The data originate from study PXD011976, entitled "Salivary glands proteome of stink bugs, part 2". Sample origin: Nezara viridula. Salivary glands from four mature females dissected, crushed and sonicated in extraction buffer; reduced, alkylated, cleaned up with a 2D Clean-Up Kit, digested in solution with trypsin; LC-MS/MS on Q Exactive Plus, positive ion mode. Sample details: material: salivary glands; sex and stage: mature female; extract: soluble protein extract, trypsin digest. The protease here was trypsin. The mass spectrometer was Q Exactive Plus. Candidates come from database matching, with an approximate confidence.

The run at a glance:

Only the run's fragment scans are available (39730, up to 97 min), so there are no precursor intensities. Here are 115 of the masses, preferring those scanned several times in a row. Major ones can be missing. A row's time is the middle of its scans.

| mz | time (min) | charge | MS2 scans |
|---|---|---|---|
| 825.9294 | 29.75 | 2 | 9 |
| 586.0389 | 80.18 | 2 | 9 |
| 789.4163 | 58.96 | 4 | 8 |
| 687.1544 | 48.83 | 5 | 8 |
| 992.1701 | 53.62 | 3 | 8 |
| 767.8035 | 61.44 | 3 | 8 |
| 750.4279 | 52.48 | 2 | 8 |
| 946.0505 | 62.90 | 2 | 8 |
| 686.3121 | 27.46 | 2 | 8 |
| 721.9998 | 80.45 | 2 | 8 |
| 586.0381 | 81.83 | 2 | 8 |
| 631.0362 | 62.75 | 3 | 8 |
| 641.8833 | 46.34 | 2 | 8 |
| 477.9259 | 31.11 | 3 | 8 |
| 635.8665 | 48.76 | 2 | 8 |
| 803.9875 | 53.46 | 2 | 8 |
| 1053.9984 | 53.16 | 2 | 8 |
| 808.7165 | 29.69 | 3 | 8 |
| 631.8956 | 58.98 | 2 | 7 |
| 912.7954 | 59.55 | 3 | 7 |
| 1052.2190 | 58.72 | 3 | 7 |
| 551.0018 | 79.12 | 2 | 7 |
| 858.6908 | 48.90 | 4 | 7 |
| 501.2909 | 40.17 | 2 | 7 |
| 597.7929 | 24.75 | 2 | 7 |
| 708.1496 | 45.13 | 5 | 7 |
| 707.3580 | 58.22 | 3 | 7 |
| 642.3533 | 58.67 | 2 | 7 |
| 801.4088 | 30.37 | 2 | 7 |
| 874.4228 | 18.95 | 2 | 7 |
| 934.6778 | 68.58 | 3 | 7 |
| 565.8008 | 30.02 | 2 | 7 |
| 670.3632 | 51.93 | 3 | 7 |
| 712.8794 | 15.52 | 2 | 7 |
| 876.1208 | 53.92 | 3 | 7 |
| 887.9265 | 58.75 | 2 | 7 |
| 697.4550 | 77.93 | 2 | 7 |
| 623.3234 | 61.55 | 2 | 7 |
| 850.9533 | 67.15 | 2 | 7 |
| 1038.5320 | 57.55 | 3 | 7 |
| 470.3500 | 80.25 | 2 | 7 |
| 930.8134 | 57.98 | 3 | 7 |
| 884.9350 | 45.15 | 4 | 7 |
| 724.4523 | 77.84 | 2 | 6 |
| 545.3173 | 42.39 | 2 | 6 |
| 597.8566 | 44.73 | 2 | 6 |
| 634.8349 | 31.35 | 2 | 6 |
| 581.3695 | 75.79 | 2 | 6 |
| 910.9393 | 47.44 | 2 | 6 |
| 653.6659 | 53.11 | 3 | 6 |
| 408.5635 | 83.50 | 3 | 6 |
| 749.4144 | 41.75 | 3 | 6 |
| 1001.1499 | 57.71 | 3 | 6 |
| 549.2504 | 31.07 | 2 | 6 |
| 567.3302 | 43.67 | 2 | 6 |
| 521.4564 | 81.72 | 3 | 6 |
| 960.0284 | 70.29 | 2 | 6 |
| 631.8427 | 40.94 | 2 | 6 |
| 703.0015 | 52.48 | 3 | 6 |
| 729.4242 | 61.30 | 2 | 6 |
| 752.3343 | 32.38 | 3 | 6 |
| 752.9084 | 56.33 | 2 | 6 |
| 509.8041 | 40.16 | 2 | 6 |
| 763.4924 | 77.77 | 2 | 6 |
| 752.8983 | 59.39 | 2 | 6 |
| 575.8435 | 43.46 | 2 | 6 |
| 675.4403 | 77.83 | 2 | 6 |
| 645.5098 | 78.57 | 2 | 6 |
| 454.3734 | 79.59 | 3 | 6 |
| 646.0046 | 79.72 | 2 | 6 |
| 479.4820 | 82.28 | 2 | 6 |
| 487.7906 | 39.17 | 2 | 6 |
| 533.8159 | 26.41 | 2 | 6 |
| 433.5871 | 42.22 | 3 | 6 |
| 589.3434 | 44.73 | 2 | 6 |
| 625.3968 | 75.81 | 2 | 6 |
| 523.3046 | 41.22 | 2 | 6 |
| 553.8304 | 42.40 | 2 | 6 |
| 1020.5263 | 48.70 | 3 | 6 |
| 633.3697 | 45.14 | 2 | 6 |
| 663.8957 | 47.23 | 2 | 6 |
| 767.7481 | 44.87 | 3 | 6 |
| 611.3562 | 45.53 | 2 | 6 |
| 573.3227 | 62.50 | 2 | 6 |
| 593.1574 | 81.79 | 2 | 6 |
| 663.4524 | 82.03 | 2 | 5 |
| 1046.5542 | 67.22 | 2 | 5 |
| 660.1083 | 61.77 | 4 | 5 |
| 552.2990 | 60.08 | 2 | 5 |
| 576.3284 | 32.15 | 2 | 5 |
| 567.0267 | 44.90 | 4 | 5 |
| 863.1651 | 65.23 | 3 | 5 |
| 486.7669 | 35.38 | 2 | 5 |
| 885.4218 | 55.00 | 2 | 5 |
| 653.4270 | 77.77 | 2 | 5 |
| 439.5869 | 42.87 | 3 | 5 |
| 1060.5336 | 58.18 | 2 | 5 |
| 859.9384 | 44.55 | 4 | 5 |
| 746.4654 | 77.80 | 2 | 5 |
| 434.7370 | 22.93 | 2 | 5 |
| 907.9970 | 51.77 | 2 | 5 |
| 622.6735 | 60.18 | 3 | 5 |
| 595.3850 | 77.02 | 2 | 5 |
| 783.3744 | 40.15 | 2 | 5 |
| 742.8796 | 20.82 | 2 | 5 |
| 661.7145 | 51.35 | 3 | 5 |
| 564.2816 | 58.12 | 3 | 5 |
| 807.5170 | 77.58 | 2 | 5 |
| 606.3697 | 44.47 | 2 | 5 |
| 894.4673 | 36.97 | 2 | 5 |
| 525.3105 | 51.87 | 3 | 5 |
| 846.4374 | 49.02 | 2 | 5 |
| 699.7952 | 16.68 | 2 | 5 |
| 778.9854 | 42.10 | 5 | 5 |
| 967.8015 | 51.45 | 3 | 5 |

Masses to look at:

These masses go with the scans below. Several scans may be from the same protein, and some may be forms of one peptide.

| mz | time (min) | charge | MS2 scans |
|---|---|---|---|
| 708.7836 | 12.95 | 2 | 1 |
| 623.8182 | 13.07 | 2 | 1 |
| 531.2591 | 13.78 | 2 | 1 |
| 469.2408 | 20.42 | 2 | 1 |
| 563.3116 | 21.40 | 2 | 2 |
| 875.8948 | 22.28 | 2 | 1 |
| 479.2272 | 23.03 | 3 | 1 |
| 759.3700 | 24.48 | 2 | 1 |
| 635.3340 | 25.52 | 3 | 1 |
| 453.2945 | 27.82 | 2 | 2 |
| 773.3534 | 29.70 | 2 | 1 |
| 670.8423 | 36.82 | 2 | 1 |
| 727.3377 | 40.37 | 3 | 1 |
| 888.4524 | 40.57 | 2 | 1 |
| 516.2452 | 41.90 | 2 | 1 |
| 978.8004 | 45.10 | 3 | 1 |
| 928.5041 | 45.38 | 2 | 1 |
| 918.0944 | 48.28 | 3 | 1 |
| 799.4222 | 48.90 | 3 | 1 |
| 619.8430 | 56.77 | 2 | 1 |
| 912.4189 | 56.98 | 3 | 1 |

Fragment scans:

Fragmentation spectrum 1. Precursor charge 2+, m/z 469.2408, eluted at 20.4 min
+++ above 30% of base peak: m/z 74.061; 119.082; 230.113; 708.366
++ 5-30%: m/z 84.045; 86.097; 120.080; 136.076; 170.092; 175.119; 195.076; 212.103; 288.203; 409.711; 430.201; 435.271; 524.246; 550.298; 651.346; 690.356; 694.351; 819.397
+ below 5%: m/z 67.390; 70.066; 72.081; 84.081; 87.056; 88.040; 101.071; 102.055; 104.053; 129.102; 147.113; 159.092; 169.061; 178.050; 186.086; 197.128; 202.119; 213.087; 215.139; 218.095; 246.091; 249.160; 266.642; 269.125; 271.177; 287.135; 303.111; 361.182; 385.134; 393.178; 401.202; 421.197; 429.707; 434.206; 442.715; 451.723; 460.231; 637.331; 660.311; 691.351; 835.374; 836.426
Ions assigned: a1 at 74.061; imm(Q-NH3) at 84.045; imm(L/I) at 86.097; imm(D) at 88.040; imm(Q) at 101.071; imm(F) at 120.080; y1 at 175.119; int. QG at 186.086; a2 at 202.119; b2-H2O at 212.103; b2-NH3 at 213.087; b2 at 230.113; b3-H2O at 269.125; y2-NH3 at 271.177; b3 at 287.135; y2 at 288.203; y7-H2O++ at 409.711; y3 at 435.271; precursor-H2O++ at 460.231; y4 at 550.298; y5 at 651.346; y6-H2O at 690.356; y6 at 708.366; y7-NH3 at 819.397; y7 at 836.426
Top hit: TQGTDFIR 99%
Probable second peptide in the scan: NMGLYGER, 2+, precursor 470.22. Ions: b2 at 246.091; b3 at 303.111; y3 at 361.182; y4 at 524.246; y5 at 637.331; y6 at 694.351

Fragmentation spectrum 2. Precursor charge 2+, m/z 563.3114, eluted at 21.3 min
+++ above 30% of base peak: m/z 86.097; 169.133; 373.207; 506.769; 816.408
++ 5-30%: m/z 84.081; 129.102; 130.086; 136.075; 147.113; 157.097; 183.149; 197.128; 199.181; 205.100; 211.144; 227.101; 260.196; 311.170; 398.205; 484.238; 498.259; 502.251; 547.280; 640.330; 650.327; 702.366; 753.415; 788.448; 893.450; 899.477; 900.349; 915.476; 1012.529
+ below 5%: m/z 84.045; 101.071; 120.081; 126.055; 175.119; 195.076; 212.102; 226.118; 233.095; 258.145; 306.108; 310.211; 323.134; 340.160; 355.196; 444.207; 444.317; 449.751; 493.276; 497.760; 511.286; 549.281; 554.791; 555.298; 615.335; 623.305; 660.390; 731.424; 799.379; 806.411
Ions assigned: imm(E-H2O) at 84.045; imm(K-NH3) at 84.081; imm(L/I) at 86.097; y1-H2O at 129.102; y1-NH3 at 130.086; y1 at 147.113; int. PV-CO at 169.133; a2 at 183.149; int. PV at 197.128; b2 at 211.144; int. EP at 227.101; y2-H2O at 258.145; b3 at 310.211; int. PVN at 311.170; y3-H2O at 355.196; y3 at 373.207; int. PVNS at 398.205; int. NSIE at 444.207; y4-H2O at 484.238; b5-H2O at 493.276; y9-H2O++ at 497.760; y9-NH3++ at 498.259; y4 at 502.251; y9++ at 506.769; b5 at 511.286; precursor-NH3++ at 554.791; precursor-NH3++ M+1 at 555.298; y5 at 615.335; int. PVNSIE at 640.330; y6 at 702.366; b7 at 753.415; y7-NH3 at 799.379; y7 at 816.408; y8 at 915.476; y9 at 1012.529
Top hit: IPVNSIEPEK 99%

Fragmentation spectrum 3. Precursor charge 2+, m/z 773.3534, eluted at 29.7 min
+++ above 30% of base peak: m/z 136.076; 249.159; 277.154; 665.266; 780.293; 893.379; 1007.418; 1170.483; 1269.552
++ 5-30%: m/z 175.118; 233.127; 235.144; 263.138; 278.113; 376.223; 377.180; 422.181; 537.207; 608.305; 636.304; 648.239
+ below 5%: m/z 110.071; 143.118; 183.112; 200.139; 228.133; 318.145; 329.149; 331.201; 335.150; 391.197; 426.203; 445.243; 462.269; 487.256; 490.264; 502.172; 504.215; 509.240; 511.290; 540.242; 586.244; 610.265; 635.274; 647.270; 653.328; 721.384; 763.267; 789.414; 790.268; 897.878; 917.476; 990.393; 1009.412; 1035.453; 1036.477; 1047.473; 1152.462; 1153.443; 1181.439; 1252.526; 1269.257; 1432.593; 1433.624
Ions assigned: imm(Y) at 136.076; y1 at 175.118; int. NI-CO at 200.139; int. NI at 228.133; int. YV-CO at 235.144; a2 at 249.159; int. YV at 263.138; b2 at 277.154; int. YN at 278.113; y2 at 335.150; b3 at 376.223; int. VYN at 377.180; int. YNI at 391.197; y3 at 422.181; int. YVY at 426.203; int. VYNI at 490.264; y8++ at 504.215; y4 at 537.207; int. YVYN at 540.242; y10++ at 635.274; b5-NH3 at 636.304; y5-NH3 at 648.239; b5 at 653.328; y5 at 665.266; y6-NH3 at 763.267; y6 at 780.293; y7 at 893.379; y8-NH3 at 990.393; y8 at 1007.418; y9-H2O at 1152.462; y9 at 1170.483; y10-NH3 at 1252.526; y10 at 1269.552
Top hit: LYVYNIDQDSC[Carbamidomethyl]R 99%

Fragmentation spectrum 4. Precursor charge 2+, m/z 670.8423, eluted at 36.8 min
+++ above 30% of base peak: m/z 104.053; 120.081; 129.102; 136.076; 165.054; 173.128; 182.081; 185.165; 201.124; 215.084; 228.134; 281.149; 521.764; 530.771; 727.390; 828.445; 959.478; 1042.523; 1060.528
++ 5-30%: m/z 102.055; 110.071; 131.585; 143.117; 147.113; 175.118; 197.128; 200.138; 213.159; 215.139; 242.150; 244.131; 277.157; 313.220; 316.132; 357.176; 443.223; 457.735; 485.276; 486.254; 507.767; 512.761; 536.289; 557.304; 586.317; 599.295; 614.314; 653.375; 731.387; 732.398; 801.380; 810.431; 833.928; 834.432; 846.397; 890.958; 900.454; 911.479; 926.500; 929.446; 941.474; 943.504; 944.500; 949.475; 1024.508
Ions assigned: imm(E) at 102.055; imm(M) at 104.053; imm(Y) at 136.076; int. TV-CO at 173.128; y1 at 182.081; int. LT-H2O at 197.128; int. TV at 201.124; int. LT at 215.139; b3 at 242.150; int. DK at 244.131; y2 at 281.149; b4 at 357.176; b5 at 485.276; int. IDKE at 486.254; b10-H2O++ at 521.764; b10++ at 530.771; a6 at 586.317; b6 at 614.314; b7 at 727.390; b8-H2O at 810.431; b8 at 828.445; b9-H2O at 941.474; b9 at 959.478; b10-H2O at 1042.523; b10 at 1060.528
Top hit: AGIDKELTMTVY 99%

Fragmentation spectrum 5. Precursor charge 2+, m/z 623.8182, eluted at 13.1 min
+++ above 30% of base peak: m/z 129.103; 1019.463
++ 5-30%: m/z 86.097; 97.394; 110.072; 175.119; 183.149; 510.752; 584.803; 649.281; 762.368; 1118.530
Ions assigned: imm(L/I) at 86.097; y1 at 175.119; y5 at 649.281; y6 at 762.368; y8 at 1019.463; y9 at 1118.530
Top hit: KVEQLSEEER 99%

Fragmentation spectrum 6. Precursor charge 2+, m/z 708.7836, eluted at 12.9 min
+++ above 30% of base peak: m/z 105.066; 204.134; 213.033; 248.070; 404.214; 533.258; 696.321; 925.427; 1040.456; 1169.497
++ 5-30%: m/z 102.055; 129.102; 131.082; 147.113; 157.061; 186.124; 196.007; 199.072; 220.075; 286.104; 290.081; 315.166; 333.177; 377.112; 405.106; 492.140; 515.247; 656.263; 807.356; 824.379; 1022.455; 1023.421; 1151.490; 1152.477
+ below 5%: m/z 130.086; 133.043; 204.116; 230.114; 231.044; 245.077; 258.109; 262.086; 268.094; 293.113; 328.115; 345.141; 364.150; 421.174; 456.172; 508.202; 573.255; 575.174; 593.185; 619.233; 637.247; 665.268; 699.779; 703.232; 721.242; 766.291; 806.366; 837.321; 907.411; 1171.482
Ions assigned: imm(E) at 102.055; y1-H2O at 129.102; y1-NH3 at 130.086; imm(C(cam)) at 133.043; y1 at 147.113; y2-H2O at 186.124; y2 at 204.134; a2 at 220.075; int. TQ at 230.114; int. ED at 245.077; b2 at 248.070; int. AEG at 258.109; int. C[Carbamidomethyl]E-CO at 262.086; int. C[Carbamidomethyl]E at 290.081; int. YE at 293.113; y3-H2O at 315.166; y3 at 333.177; int. DTQ at 345.141; int. YEA at 364.150; b3 at 377.112; y4 at 404.214; int. C[Carbamidomethyl]ED at 405.106; int. QYE at 421.174; b4 at 492.140; int. DTQY at 508.202; y5-H2O at 515.247; y5 at 533.258; b5-H2O at 575.174; b5 at 593.185; y11-H2O++ at 656.263; y11++ at 665.268; y6 at 696.321; precursor-H2O++ at 699.779; b6-H2O at 703.232; b6 at 721.242; y7-H2O at 806.366; y7-NH3 at 807.356; y7 at 824.379; y8-H2O at 907.411; y8 at 925.427; y9-NH3 at 1023.421; y9 at 1040.456; y10-H2O at 1151.490; y10-NH3 at 1152.477; y10 at 1169.497
Top hit: SC[Carbamidomethyl]EDTQYEAEGK 99%

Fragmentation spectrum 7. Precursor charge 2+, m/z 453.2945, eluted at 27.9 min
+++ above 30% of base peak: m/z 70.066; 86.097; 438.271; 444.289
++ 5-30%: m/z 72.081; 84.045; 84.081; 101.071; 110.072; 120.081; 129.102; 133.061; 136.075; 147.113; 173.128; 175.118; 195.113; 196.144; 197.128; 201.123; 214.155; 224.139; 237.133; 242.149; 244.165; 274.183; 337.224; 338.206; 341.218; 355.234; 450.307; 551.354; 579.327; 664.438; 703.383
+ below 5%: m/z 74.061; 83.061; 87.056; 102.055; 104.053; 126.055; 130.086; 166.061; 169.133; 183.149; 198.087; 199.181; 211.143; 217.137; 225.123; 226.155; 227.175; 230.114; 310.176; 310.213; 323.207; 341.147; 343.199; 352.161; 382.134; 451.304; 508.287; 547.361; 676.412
Ions assigned: imm(P) at 70.066; imm(Q-NH3) at 84.045; imm(K-NH3) at 84.081; imm(L/I) at 86.097; a1 at 101.071; y1-H2O at 129.102; y1-NH3 at 130.086; y1 at 147.113; int. LP-CO at 183.149; int. PP at 195.113; int. LL-CO at 199.181; int. LP at 211.143; a2 at 214.155; b2-H2O at 224.139; b2-NH3 at 225.123; y2-H2O at 226.155; int. LL at 227.175; b2 at 242.149; y2 at 244.165; y3-H2O at 323.207; b3-H2O at 337.224; b3-NH3 at 338.206; y3 at 341.218; b3 at 355.234; y4 at 438.271; precursor-H2O++ at 444.289; b4-H2O at 450.307; b5-H2O at 547.361; y5 at 551.354; y6 at 664.438
Top hit: QLLLPPPK 99%

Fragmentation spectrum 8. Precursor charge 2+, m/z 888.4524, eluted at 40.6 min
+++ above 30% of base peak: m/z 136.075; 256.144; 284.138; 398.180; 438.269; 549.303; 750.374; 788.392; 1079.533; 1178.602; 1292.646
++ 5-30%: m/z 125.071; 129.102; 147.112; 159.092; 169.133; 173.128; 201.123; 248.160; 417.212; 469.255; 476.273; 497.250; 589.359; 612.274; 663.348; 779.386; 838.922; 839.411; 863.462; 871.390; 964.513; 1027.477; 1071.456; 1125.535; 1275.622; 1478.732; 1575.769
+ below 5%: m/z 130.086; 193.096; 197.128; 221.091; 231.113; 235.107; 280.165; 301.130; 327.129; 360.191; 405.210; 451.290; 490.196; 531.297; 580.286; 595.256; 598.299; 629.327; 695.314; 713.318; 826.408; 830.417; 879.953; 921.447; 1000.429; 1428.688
Ions assigned: y1-H2O at 129.102; y1-NH3 at 130.086; y1 at 147.112; imm(W) at 159.092; a2 at 173.128; b2 at 201.123; y2 at 248.160; int. PW-CO at 256.144; b3-H2O at 280.165; int. PW at 284.138; int. WN at 301.130; int. PWN at 398.180; int. PWNV at 497.250; y5-H2O at 531.297; y5 at 549.303; b5-H2O at 580.286; b5 at 598.299; int. PWNVD at 612.274; y6 at 663.348; y7 at 750.374; y14-H2O++ at 779.386; y14++ at 788.392; y15++ at 838.922; y8 at 863.462; y9 at 964.513; y10 at 1079.533; y11 at 1178.602; y12-NH3 at 1275.622; y12 at 1292.646; y13 at 1478.732; y14 at 1575.769
Top hit: VTPWNVDTISNPGFTK 99%

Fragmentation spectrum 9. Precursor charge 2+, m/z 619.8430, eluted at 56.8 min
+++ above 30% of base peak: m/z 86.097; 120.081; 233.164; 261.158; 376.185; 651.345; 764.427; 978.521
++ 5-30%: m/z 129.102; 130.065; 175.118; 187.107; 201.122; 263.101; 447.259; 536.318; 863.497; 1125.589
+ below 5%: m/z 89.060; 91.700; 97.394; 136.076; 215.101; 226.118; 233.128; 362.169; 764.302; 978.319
Ions assigned: imm(L/I) at 86.097; imm(F) at 120.081; y1 at 175.118; int. DV-CO at 187.107; int. DV at 215.101; a2 at 233.164; b2 at 261.158; int. FD at 263.101; int. FDV at 362.169; b3 at 376.185; y4 at 536.318; y5 at 651.345; y6 at 764.427; y7 at 863.497; y8 at 978.521; y9 at 1125.589
Top hit: LFDVIDTFIR 99%

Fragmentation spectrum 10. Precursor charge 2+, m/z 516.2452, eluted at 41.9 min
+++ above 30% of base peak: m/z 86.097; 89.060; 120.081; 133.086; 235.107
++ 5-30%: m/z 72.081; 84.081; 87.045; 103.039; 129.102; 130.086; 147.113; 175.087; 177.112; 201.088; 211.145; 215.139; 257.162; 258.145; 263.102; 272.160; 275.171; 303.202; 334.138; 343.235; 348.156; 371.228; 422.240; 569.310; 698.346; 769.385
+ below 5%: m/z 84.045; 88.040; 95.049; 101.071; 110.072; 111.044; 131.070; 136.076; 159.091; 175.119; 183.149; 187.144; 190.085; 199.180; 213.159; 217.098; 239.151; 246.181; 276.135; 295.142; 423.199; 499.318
Ions assigned: imm(E-H2O) at 84.045; imm(K-NH3) at 84.081; a1 at 88.040; imm(Q) at 101.071; imm(F) at 120.081; y1-H2O at 129.102; y1-NH3 at 130.086; y1 at 147.113; int. AE at 201.088; a2 at 235.107; y2-H2O at 257.162; y2-NH3 at 258.145; b2 at 263.102; y2 at 275.171; int. FQ at 276.135; int. FF at 295.142; b3 at 334.138; int. FAE at 348.156; y3 at 422.240; int. FFQ at 423.199; y4 at 569.310; y5 at 698.346; y6 at 769.385
Top hit: DFAEFFQK 99%

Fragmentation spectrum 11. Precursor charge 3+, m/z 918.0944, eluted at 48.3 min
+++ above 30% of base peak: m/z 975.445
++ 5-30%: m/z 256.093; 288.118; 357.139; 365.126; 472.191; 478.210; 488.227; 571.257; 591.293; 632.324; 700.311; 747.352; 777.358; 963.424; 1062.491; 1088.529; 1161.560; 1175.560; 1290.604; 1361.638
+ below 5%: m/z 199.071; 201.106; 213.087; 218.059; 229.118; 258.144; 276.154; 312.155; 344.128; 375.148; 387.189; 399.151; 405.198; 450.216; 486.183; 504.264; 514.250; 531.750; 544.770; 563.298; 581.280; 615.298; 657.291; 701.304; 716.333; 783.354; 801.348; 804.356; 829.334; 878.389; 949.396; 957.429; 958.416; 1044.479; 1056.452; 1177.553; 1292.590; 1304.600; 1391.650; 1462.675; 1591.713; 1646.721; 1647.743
Ions assigned: b2 at 218.059; int. EV at 229.118; y2-H2O at 258.144; y2 at 276.154; int. ETG at 288.118; int. PMD at 344.128; b3 at 365.126; int. TGES at 375.148; y3-H2O at 387.189; y3 at 405.198; a4 at 450.216; b4 at 478.210; y8++ at 488.227; y4 at 504.264; y9++ at 544.770; a5 at 563.298; int. PMDQV at 571.257; b5 at 591.293; y5-NH3 at 615.298; y5 at 632.324; y6 at 747.352; b7 at 777.358; y7 at 878.389; y8-H2O at 957.429; y8-NH3 at 958.416; b9 at 963.424; y8 at 975.445; b10-H2O at 1044.479; b10 at 1062.491; y9 at 1088.529; b11 at 1161.560; y10 at 1175.560; b12 at 1290.604; y11 at 1304.600; b13 at 1391.650; y13 at 1462.675; y14 at 1591.713; b16-H2O at 1646.721
Top hit: C[Carbamidomethyl]GFLIGEGEVVETGESLPMDQVEEK 99%

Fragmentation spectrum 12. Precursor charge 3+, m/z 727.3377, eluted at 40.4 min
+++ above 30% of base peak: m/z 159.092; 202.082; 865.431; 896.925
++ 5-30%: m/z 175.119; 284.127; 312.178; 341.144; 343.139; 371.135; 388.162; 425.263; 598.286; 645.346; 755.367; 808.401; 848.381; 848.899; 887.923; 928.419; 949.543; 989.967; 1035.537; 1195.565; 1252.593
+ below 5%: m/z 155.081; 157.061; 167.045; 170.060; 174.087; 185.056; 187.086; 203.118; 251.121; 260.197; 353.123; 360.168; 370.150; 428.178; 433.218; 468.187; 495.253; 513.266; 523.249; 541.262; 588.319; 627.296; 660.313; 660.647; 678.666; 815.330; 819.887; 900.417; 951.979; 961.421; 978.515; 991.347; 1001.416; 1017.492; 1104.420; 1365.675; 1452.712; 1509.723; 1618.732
Ions assigned: int. PG at 155.081; imm(W) at 159.092; a2 at 174.087; y1 at 175.119; b2-NH3 at 185.056; b2 at 202.082; y2 at 312.178; int. PGEG at 341.144; a3 at 360.168; b3-H2O at 370.150; b3-NH3 at 371.135; b3 at 388.162; y3 at 425.263; int. PGEGS at 428.178; y7++ at 433.218; b4-NH3 at 468.187; int. PGEGSL at 541.262; y4 at 588.319; y10++ at 598.286; y5 at 645.346; y18+++ at 660.313; y14++ at 755.367; y6 at 808.401; b8 at 815.330; y15++ at 819.887; y7 at 865.431; y17-H2O++ at 887.923; y17++ at 896.925; a9 at 900.417; b9 at 928.419; y8 at 978.515; y18++ at 989.967; y9 at 1035.537; y10 at 1195.565; y11 at 1252.593; y12 at 1365.675; y13 at 1452.712; y14 at 1509.723
Top hit: SNWPGEGSLGC[Carbamidomethyl]GIGYGYLHR 99%

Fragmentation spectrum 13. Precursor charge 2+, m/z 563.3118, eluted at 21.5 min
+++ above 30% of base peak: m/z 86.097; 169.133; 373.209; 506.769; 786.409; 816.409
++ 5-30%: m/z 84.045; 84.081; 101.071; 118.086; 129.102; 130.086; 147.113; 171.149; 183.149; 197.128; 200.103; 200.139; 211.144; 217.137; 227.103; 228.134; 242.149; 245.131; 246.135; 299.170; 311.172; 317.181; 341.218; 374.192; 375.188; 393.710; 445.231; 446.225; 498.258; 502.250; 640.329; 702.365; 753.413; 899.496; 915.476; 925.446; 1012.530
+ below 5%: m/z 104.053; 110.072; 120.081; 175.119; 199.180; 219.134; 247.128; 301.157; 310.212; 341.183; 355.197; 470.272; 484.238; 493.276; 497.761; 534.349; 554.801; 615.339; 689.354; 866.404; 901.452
Same precursor as scan 2 and at about the same time. The peaks in common include that scan's y3, y4, y5, y6, y7, y8, y9 and y9++.
Ions assigned: imm(E-H2O) at 84.045; imm(K-NH3) at 84.081; imm(L/I) at 86.097; y1-H2O at 129.102; y1-NH3 at 130.086; y1 at 147.113; int. PV-CO at 169.133; a2 at 183.149; int. PV at 197.128; b2 at 211.144; int. EP at 227.103; b3 at 310.212; int. PVN at 311.172; y3-H2O at 355.197; y3 at 373.209; y4-H2O at 484.238; b5-H2O at 493.276; y9-H2O++ at 497.761; y9-NH3++ at 498.258; y4 at 502.250; y9++ at 506.769; precursor-NH3++ at 554.801; y5 at 615.339; int. PVNSIE at 640.329; y6 at 702.365; b7 at 753.413; y7 at 816.409; y8 at 915.476; y9 at 1012.530
Top hit: IPVNSIEPEK 99%

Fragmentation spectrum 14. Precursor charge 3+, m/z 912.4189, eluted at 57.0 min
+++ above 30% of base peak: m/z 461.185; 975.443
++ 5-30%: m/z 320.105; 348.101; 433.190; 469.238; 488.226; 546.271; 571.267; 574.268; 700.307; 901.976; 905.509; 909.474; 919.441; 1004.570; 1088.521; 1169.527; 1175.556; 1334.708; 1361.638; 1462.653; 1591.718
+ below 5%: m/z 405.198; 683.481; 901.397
Ions assigned: a3 at 320.105; b3 at 348.101; y3 at 405.198; a4 at 433.190; b4 at 461.185; y8++ at 488.226; a5 at 546.271; b5 at 574.268; y8 at 975.443; y9 at 1088.521; y10 at 1175.556; y14 at 1591.718
Top hit: C[Pyro-carbamidomethyl]GFLIGEGEVVETGESLPMDQVEEK 40%; something else 60%

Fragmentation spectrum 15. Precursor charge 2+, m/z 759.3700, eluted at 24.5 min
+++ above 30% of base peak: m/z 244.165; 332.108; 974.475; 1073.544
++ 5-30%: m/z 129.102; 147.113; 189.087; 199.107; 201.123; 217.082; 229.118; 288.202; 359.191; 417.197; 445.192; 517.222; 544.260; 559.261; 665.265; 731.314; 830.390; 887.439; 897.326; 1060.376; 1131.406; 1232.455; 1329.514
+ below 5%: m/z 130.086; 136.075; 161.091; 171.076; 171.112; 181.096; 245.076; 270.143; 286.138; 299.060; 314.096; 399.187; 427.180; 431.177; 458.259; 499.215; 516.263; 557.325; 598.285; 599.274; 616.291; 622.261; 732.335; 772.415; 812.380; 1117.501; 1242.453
Ions assigned: y1-H2O at 129.102; y1-NH3 at 130.086; y1 at 147.113; a2 at 189.087; int. TV at 201.123; b2 at 217.082; int. DI at 229.118; y2 at 244.165; int. ED at 245.076; b3-H2O at 314.096; b3 at 332.108; y3 at 359.191; a4 at 417.197; b4-H2O at 427.180; b4 at 445.192; y4 at 458.259; a5 at 516.263; b5 at 544.260; y5 at 557.325; y7 at 772.415; y8 at 887.439; y9 at 974.475; y10 at 1073.544
Top hit: SEDIVSDNTVVDPK 99%

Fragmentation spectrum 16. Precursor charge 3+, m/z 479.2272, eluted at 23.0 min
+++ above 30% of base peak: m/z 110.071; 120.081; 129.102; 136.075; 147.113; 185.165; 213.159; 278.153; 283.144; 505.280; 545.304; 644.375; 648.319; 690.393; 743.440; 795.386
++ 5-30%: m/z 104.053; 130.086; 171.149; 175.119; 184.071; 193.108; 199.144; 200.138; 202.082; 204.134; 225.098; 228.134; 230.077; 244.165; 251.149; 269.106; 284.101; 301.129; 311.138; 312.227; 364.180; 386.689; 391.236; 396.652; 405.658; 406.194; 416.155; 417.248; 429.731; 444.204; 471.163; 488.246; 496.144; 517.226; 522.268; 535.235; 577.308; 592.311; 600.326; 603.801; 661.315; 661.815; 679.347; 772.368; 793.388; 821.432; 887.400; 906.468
Ions assigned: imm(M) at 104.053; imm(H) at 110.071; y1-H2O at 129.102; y1-NH3 at 130.086; imm(Y) at 136.075; y1 at 147.113; a2 at 202.082; b2 at 230.077; y2 at 278.153; y3 at 391.236; int. DYH at 416.155; y4 at 505.280; y9++ at 522.268; y5 at 592.311; y10++ at 603.801; y11++ at 661.315; y11++ M+1 at 661.815; y6 at 679.347; y7 at 793.388; y8 at 906.468
Top hit: NDYHLNSSNLMK 99%

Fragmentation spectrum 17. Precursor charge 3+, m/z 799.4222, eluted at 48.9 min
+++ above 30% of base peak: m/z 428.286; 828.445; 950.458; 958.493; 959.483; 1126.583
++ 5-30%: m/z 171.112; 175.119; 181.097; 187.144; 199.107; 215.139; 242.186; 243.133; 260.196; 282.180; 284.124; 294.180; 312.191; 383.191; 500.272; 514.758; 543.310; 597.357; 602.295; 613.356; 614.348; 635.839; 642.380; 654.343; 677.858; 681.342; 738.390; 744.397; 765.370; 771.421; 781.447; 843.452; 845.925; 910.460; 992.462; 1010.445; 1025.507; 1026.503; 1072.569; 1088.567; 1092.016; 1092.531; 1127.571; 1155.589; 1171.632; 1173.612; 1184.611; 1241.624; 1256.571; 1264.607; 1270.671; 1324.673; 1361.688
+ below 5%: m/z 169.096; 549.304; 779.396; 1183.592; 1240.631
Ions assigned: int. PA at 169.096; int. PT-CO at 171.112; int. PT-H2O at 181.097; int. TL-CO at 187.144; int. PT at 199.107; int. TL at 215.139; b2 at 242.186; int. EI at 243.133; y2 at 260.196; int. PAL at 282.180; int. DPA at 284.124; int. PTL-H2O at 294.180; int. PTL at 312.191; int. VDPA at 383.191; y4 at 428.286; b4 at 500.272; y5 at 543.310; b5 at 613.356; y12++ at 635.839; y6 at 642.380; b12-NH3++ at 654.343; b6 at 744.397; y7 at 771.421; y8 at 828.445; b7 at 843.452; b8 at 958.493; y9 at 959.483; y10 at 1072.569; b10 at 1126.583; y11-H2O at 1155.589; y11 at 1173.612; y12 at 1270.671; b12 at 1324.673
Top hit: LKEEIMVDPAPTLMGEVDPALK 99%

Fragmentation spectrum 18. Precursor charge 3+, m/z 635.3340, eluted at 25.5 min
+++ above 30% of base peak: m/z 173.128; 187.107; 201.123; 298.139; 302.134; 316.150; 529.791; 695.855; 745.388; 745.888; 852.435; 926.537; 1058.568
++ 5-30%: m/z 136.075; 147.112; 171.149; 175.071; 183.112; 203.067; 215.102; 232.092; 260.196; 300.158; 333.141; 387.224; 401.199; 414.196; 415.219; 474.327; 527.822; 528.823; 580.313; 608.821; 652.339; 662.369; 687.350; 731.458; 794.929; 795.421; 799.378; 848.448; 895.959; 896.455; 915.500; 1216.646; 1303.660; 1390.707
Ions assigned: y1 at 147.112; a2 at 173.128; int. SS at 175.071; b2-H2O at 183.112; int. VS at 187.107; b2 at 201.123; int. SD at 203.067; int. DV at 215.102; int. SSG at 232.092; y2 at 260.196; b3-H2O at 298.139; int. SDV at 302.134; b3 at 316.150; int. SSGT at 333.141; a4 at 387.224; int. SDVV at 401.199; b4 at 415.219; y4 at 474.327; y9++ at 529.791; y10++ at 580.313; y11++ at 608.821; y12++ at 652.339; y13-NH3++ at 687.350; y13++ at 695.855; y6 at 731.458; y14++ at 745.388; y14++ M+1 at 745.888; y15++ at 794.929; y16++ at 852.435; y17++ at 895.959; y9 at 1058.568; y11 at 1216.646; y12 at 1303.660; y13 at 1390.707
Top hit: LSDVVSSGTPDDKETIIK 99%

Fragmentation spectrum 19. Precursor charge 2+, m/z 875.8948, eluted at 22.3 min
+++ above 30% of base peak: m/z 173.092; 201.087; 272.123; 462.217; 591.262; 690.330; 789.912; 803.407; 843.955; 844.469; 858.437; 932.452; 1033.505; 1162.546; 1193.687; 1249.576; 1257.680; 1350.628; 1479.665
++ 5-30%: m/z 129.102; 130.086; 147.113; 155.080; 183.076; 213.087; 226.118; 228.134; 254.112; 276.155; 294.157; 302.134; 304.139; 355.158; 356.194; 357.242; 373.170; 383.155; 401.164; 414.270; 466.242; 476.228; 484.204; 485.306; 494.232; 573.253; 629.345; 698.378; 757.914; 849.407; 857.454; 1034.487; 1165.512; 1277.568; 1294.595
Ions assigned: y1-H2O at 129.102; y1-NH3 at 130.086; y1 at 147.113; a2 at 173.092; b2-H2O at 183.076; b2 at 201.087; b3-H2O at 254.112; b3 at 272.123; y2 at 276.155; int. AET at 302.134; a4 at 373.170; b4-H2O at 383.155; b4 at 401.164; y4 at 462.217; b5-H2O at 484.204; y5-H2O at 573.253; y5 at 591.262; y6 at 690.330; y7 at 803.407; y8 at 932.452; y9 at 1033.505; y10 at 1162.546; y11 at 1249.576; y12 at 1350.628; y13 at 1479.665
Top hit: EAAETSETELVEGEEK 99%

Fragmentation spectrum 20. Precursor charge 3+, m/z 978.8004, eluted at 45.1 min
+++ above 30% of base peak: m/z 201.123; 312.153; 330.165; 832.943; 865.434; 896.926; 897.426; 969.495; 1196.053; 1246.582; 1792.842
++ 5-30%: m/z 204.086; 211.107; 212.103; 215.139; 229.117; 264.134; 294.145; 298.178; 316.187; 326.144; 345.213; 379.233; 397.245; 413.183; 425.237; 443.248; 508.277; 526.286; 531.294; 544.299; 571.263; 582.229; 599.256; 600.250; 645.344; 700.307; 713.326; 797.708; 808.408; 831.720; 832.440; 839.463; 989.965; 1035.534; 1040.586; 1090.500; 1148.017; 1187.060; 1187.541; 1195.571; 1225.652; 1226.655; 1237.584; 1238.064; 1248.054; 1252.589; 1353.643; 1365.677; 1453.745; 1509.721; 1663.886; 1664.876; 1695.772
Relative to scan 12, the neutral mass is about 754.39 Da heavier. Shared peaks include that scan's y7, y9, y10, y11, y12, y14, y17++ and y18++.
Ions assigned: a2 at 201.123; b2-H2O at 211.107; int. PN at 212.103; int. TI at 215.139; b2 at 229.117; int. TIT-H2O at 298.178; b3-H2O at 312.153; int. TIT at 316.187; b3 at 330.165; b4-H2O at 425.237; b4 at 443.248; b5-H2O at 526.286; b5 at 544.299; int. PNSNW at 599.256; y5 at 645.344; y6 at 808.408; y7 at 865.434; y17++ at 896.926; y17++ M+1 at 897.426; y18++ at 989.965; y9 at 1035.534; y20++ at 1090.500; y22-H2O++ at 1187.060; y22-NH3++ at 1187.541; y10 at 1195.571; y22++ at 1196.053; y23-H2O++ at 1237.584; y23-NH3++ at 1238.064; y23++ at 1246.582; y11 at 1252.589; y25++ at 1353.643; y12 at 1365.677; y14 at 1509.721; y16 at 1695.772; y17 at 1792.842
Top hit: EVTITPNSNWPGEGSLGC[Carbamidomethyl]GIGYGYLHR 99%

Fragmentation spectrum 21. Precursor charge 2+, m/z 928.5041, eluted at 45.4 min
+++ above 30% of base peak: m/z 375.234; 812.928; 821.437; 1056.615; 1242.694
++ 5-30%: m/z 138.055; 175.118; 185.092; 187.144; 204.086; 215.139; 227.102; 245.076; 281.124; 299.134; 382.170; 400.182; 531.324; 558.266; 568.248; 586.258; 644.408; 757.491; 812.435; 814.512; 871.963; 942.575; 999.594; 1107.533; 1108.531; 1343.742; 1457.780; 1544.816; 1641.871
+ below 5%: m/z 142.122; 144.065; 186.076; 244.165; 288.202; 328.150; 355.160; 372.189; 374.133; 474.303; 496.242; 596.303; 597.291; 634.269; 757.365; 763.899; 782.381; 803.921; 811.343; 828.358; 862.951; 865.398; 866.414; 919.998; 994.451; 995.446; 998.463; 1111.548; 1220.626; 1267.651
Ions assigned: y1 at 175.118; int. PS at 185.092; a2 at 187.144; b2 at 215.139; int. PSN-H2O at 281.124; y2 at 288.202; int. PSN at 299.134; y3 at 375.234; int. TPSN at 400.182; y4 at 474.303; b5-NH3 at 496.242; y5 at 531.324; int. PSNTW at 586.258; b6-H2O at 596.303; b6-NH3 at 597.291; y6 at 644.408; y7 at 757.491; y15-H2O++ at 763.899; b7-H2O at 782.381; y16-H2O++ at 812.435; y16-NH3++ at 812.928; y8 at 814.512; y16++ at 821.437; y17-H2O++ at 862.951; y17++ at 871.963; precursor-NH3++ at 919.998; y9 at 942.575; y10 at 999.594; y11 at 1056.615; y12 at 1242.694; y13 at 1343.742; y14 at 1457.780; y15 at 1544.816; y16 at 1641.871
Top hit: ITPSNTWGGQGLLGVSIR 99%
Probable second peptide in the scan: EFDELLLEYENTNPK, 2+, precursor 927.44. Ions: y2 at 244.165; b5 at 634.269; y7 at 865.398; y8 at 994.451; y9 at 1107.533

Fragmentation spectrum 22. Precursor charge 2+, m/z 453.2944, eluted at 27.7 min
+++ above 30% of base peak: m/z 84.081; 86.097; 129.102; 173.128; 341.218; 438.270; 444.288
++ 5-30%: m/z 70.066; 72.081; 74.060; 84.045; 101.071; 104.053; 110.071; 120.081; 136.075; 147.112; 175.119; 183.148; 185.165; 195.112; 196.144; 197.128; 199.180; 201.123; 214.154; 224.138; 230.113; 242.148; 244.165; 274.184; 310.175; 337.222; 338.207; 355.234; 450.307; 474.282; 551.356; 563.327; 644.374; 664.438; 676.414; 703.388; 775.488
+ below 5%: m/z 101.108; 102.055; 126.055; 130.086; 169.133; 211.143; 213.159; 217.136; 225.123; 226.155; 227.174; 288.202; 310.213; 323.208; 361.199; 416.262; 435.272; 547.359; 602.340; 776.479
Same precursor as scan 7 and at about the same time. Shared peaks include that scan's b2, b3, y1, y2, y3, y4, y5 and y6.
Ions assigned: imm(P) at 70.066; imm(Q-NH3) at 84.045; imm(K-NH3) at 84.081; imm(L/I) at 86.097; a1 at 101.071; imm(K) at 101.108; y1-H2O at 129.102; y1-NH3 at 130.086; y1 at 147.112; int. LP-CO at 183.148; int. PP at 195.112; int. LL-CO at 199.180; int. LP at 211.143; a2 at 214.154; b2-H2O at 224.138; b2-NH3 at 225.123; y2-H2O at 226.155; int. LL at 227.174; b2 at 242.148; y2 at 244.165; y3-H2O at 323.208; b3-H2O at 337.222; b3-NH3 at 338.207; y3 at 341.218; b3 at 355.234; y4 at 438.270; precursor-H2O++ at 444.288; b4-H2O at 450.307; b5-H2O at 547.359; y5 at 551.356; y6 at 664.438
Top hit: QLLLPPPK 99%

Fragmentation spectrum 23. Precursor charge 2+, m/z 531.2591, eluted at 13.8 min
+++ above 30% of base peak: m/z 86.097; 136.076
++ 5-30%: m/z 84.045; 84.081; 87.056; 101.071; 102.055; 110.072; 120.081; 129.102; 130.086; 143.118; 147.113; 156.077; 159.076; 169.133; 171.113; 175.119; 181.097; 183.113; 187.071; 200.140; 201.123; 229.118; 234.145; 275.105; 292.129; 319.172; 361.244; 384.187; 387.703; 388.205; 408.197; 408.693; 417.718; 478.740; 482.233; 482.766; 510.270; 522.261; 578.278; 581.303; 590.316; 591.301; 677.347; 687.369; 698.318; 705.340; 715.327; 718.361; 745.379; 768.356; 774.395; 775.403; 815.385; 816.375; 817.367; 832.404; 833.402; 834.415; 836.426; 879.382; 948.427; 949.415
Ions assigned: imm(Q-NH3) at 84.045; imm(K-NH3) at 84.081; imm(L/I) at 86.097; imm(N) at 87.056; imm(Q) at 101.071; y1-H2O at 129.102; y1-NH3 at 130.086; y1 at 147.113; a2 at 201.123; b2 at 229.118; y3 at 361.244; y7-H2O++ at 408.197; y7-NH3++ at 408.693; y5 at 590.316; y6 at 705.340; y7-H2O at 815.385; y7-NH3 at 816.375; y7 at 833.402; y8 at 948.427
Top hit: LDQDNDTLK 99%

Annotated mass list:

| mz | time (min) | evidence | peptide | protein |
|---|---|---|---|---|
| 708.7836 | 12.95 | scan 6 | SC[Carbamidomethyl]EDTQYEAEGK | Uncharacterized protein (A0A9P0MLB3) |
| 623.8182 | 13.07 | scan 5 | KVEQLSEEER | Hsp90 co-chaperone Cdc37 (A0A9P0MSV4) |
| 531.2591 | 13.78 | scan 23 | LDQDNDTLK | PDZ GRASP-type domain-containing protein (A0A9P0MT65) |
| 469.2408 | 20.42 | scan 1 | TQGTDFIR | Uncharacterized protein (A0A9P0MLB3) |
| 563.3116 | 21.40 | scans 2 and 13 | IPVNSIEPEK | PDZ GRASP-type domain-containing protein (A0A9P0MT65) |
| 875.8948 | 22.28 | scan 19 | EAAETSETELVEGEEK | Hsp90 co-chaperone Cdc37 (A0A9P0MSV4) |
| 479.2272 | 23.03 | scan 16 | NDYHLNSSNLMK | Uncharacterized protein (A0A9P0MLB3) |
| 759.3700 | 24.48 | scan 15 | SEDIVSDNTVVDPK | Translation initiation factor eIF2B subunit delta (A0A9P0MXQ4) |
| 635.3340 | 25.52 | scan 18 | LSDVVSSGTPDDKETIIK | Mitochondrial proton/calcium exchanger protein (A0A9P0HAP3) |
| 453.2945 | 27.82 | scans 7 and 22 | QLLLPPPK | PDZ GRASP-type domain-containing protein (A0A9P0MT65) |
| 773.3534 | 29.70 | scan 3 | LYVYNIDQDSC[Carbamidomethyl]R | PDZ GRASP-type domain-containing protein (A0A9P0MT65) |
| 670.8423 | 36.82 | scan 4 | AGIDKELTMTVY | PDZ GRASP-type domain-containing protein (A0A9P0MT65) |
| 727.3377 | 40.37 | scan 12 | SNWPGEGSLGC[Carbamidomethyl]GIGYGYLHR | PDZ GRASP-type domain-containing protein (A0A9P0MT65) |
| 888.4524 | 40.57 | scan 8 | VTPWNVDTISNPGFTK | Hsp90 co-chaperone Cdc37 (A0A9P0MSV4) |
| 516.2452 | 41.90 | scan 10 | DFAEFFQK | Mitochondrial proton/calcium exchanger protein (A0A9P0HAP3) |
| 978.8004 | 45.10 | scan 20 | EVTITPNSNWPGEGSLGC[Carbamidomethyl]GIGYGYLHR | PDZ GRASP-type domain-containing protein (A0A9P0MT65) |
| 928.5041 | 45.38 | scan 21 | ITPSNTWGGQGLLGVSIR | PDZ GRASP-type domain-containing protein (A0A9P0MT65) |
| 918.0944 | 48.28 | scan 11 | C[Carbamidomethyl]GFLIGEGEVVETGESLPMDQVEEK | Uncharacterized protein (A0A9P0MLB3) |
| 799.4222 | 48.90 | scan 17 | LKEEIMVDPAPTLMGEVDPALK | Mitochondrial proton/calcium exchanger protein (A0A9P0HAP3) |
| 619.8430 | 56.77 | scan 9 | LFDVIDTFIR | Translation initiation factor eIF2B subunit delta (A0A9P0MXQ4) |
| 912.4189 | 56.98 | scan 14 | C[Pyro-carbamidomethyl]GFLIGEGEVVETGESLPMDQVEEK (only a guess) | Uncharacterized protein (A0A9P0MLB3), if the peptide is right |

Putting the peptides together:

- Scans 1, 6, 11 and 16: 4 peptides of Uncharacterized protein (NEZAVI_LOCUS5994, A0A9P0MLB3). These scans cover residues 1553-1577, 1606-1613, 1626-1637 and 1698-1709 of its 1734 residues. Scan 14 may belong here too.
- Scans 2, 3, 4, 7, 12, 13, 20, 21, 22 and 23: 8 peptides of PDZ GRASP-type domain-containing protein (NEZAVI_LOCUS12214, A0A9P0MT65). These scans cover residues 48-56, 61-72, 84-101 and 163-219 of its 454 residues.
- Scans 5, 8 and 19: 3 peptides of Hsp90 co-chaperone Cdc37 (NEZAVI_LOCUS10956, A0A9P0MSV4). These scans cover residues 402-417, 427-436 and 759-774 of its 774 residues.
- Scans 9 and 15: 2 peptides of Translation initiation factor eIF2B subunit delta (NEZAVI_LOCUS14254, A0A9P0MXQ4). These scans cover residues 308-321 and 547-556 of its 769 residues.
- Scans 10, 17 and 18: 3 peptides of Mitochondrial proton/calcium exchanger protein (NEZAVI_LOCUS8014, A0A9P0HAP3). These scans cover residues 271-278, 483-504 and 742-759 of its 810 residues.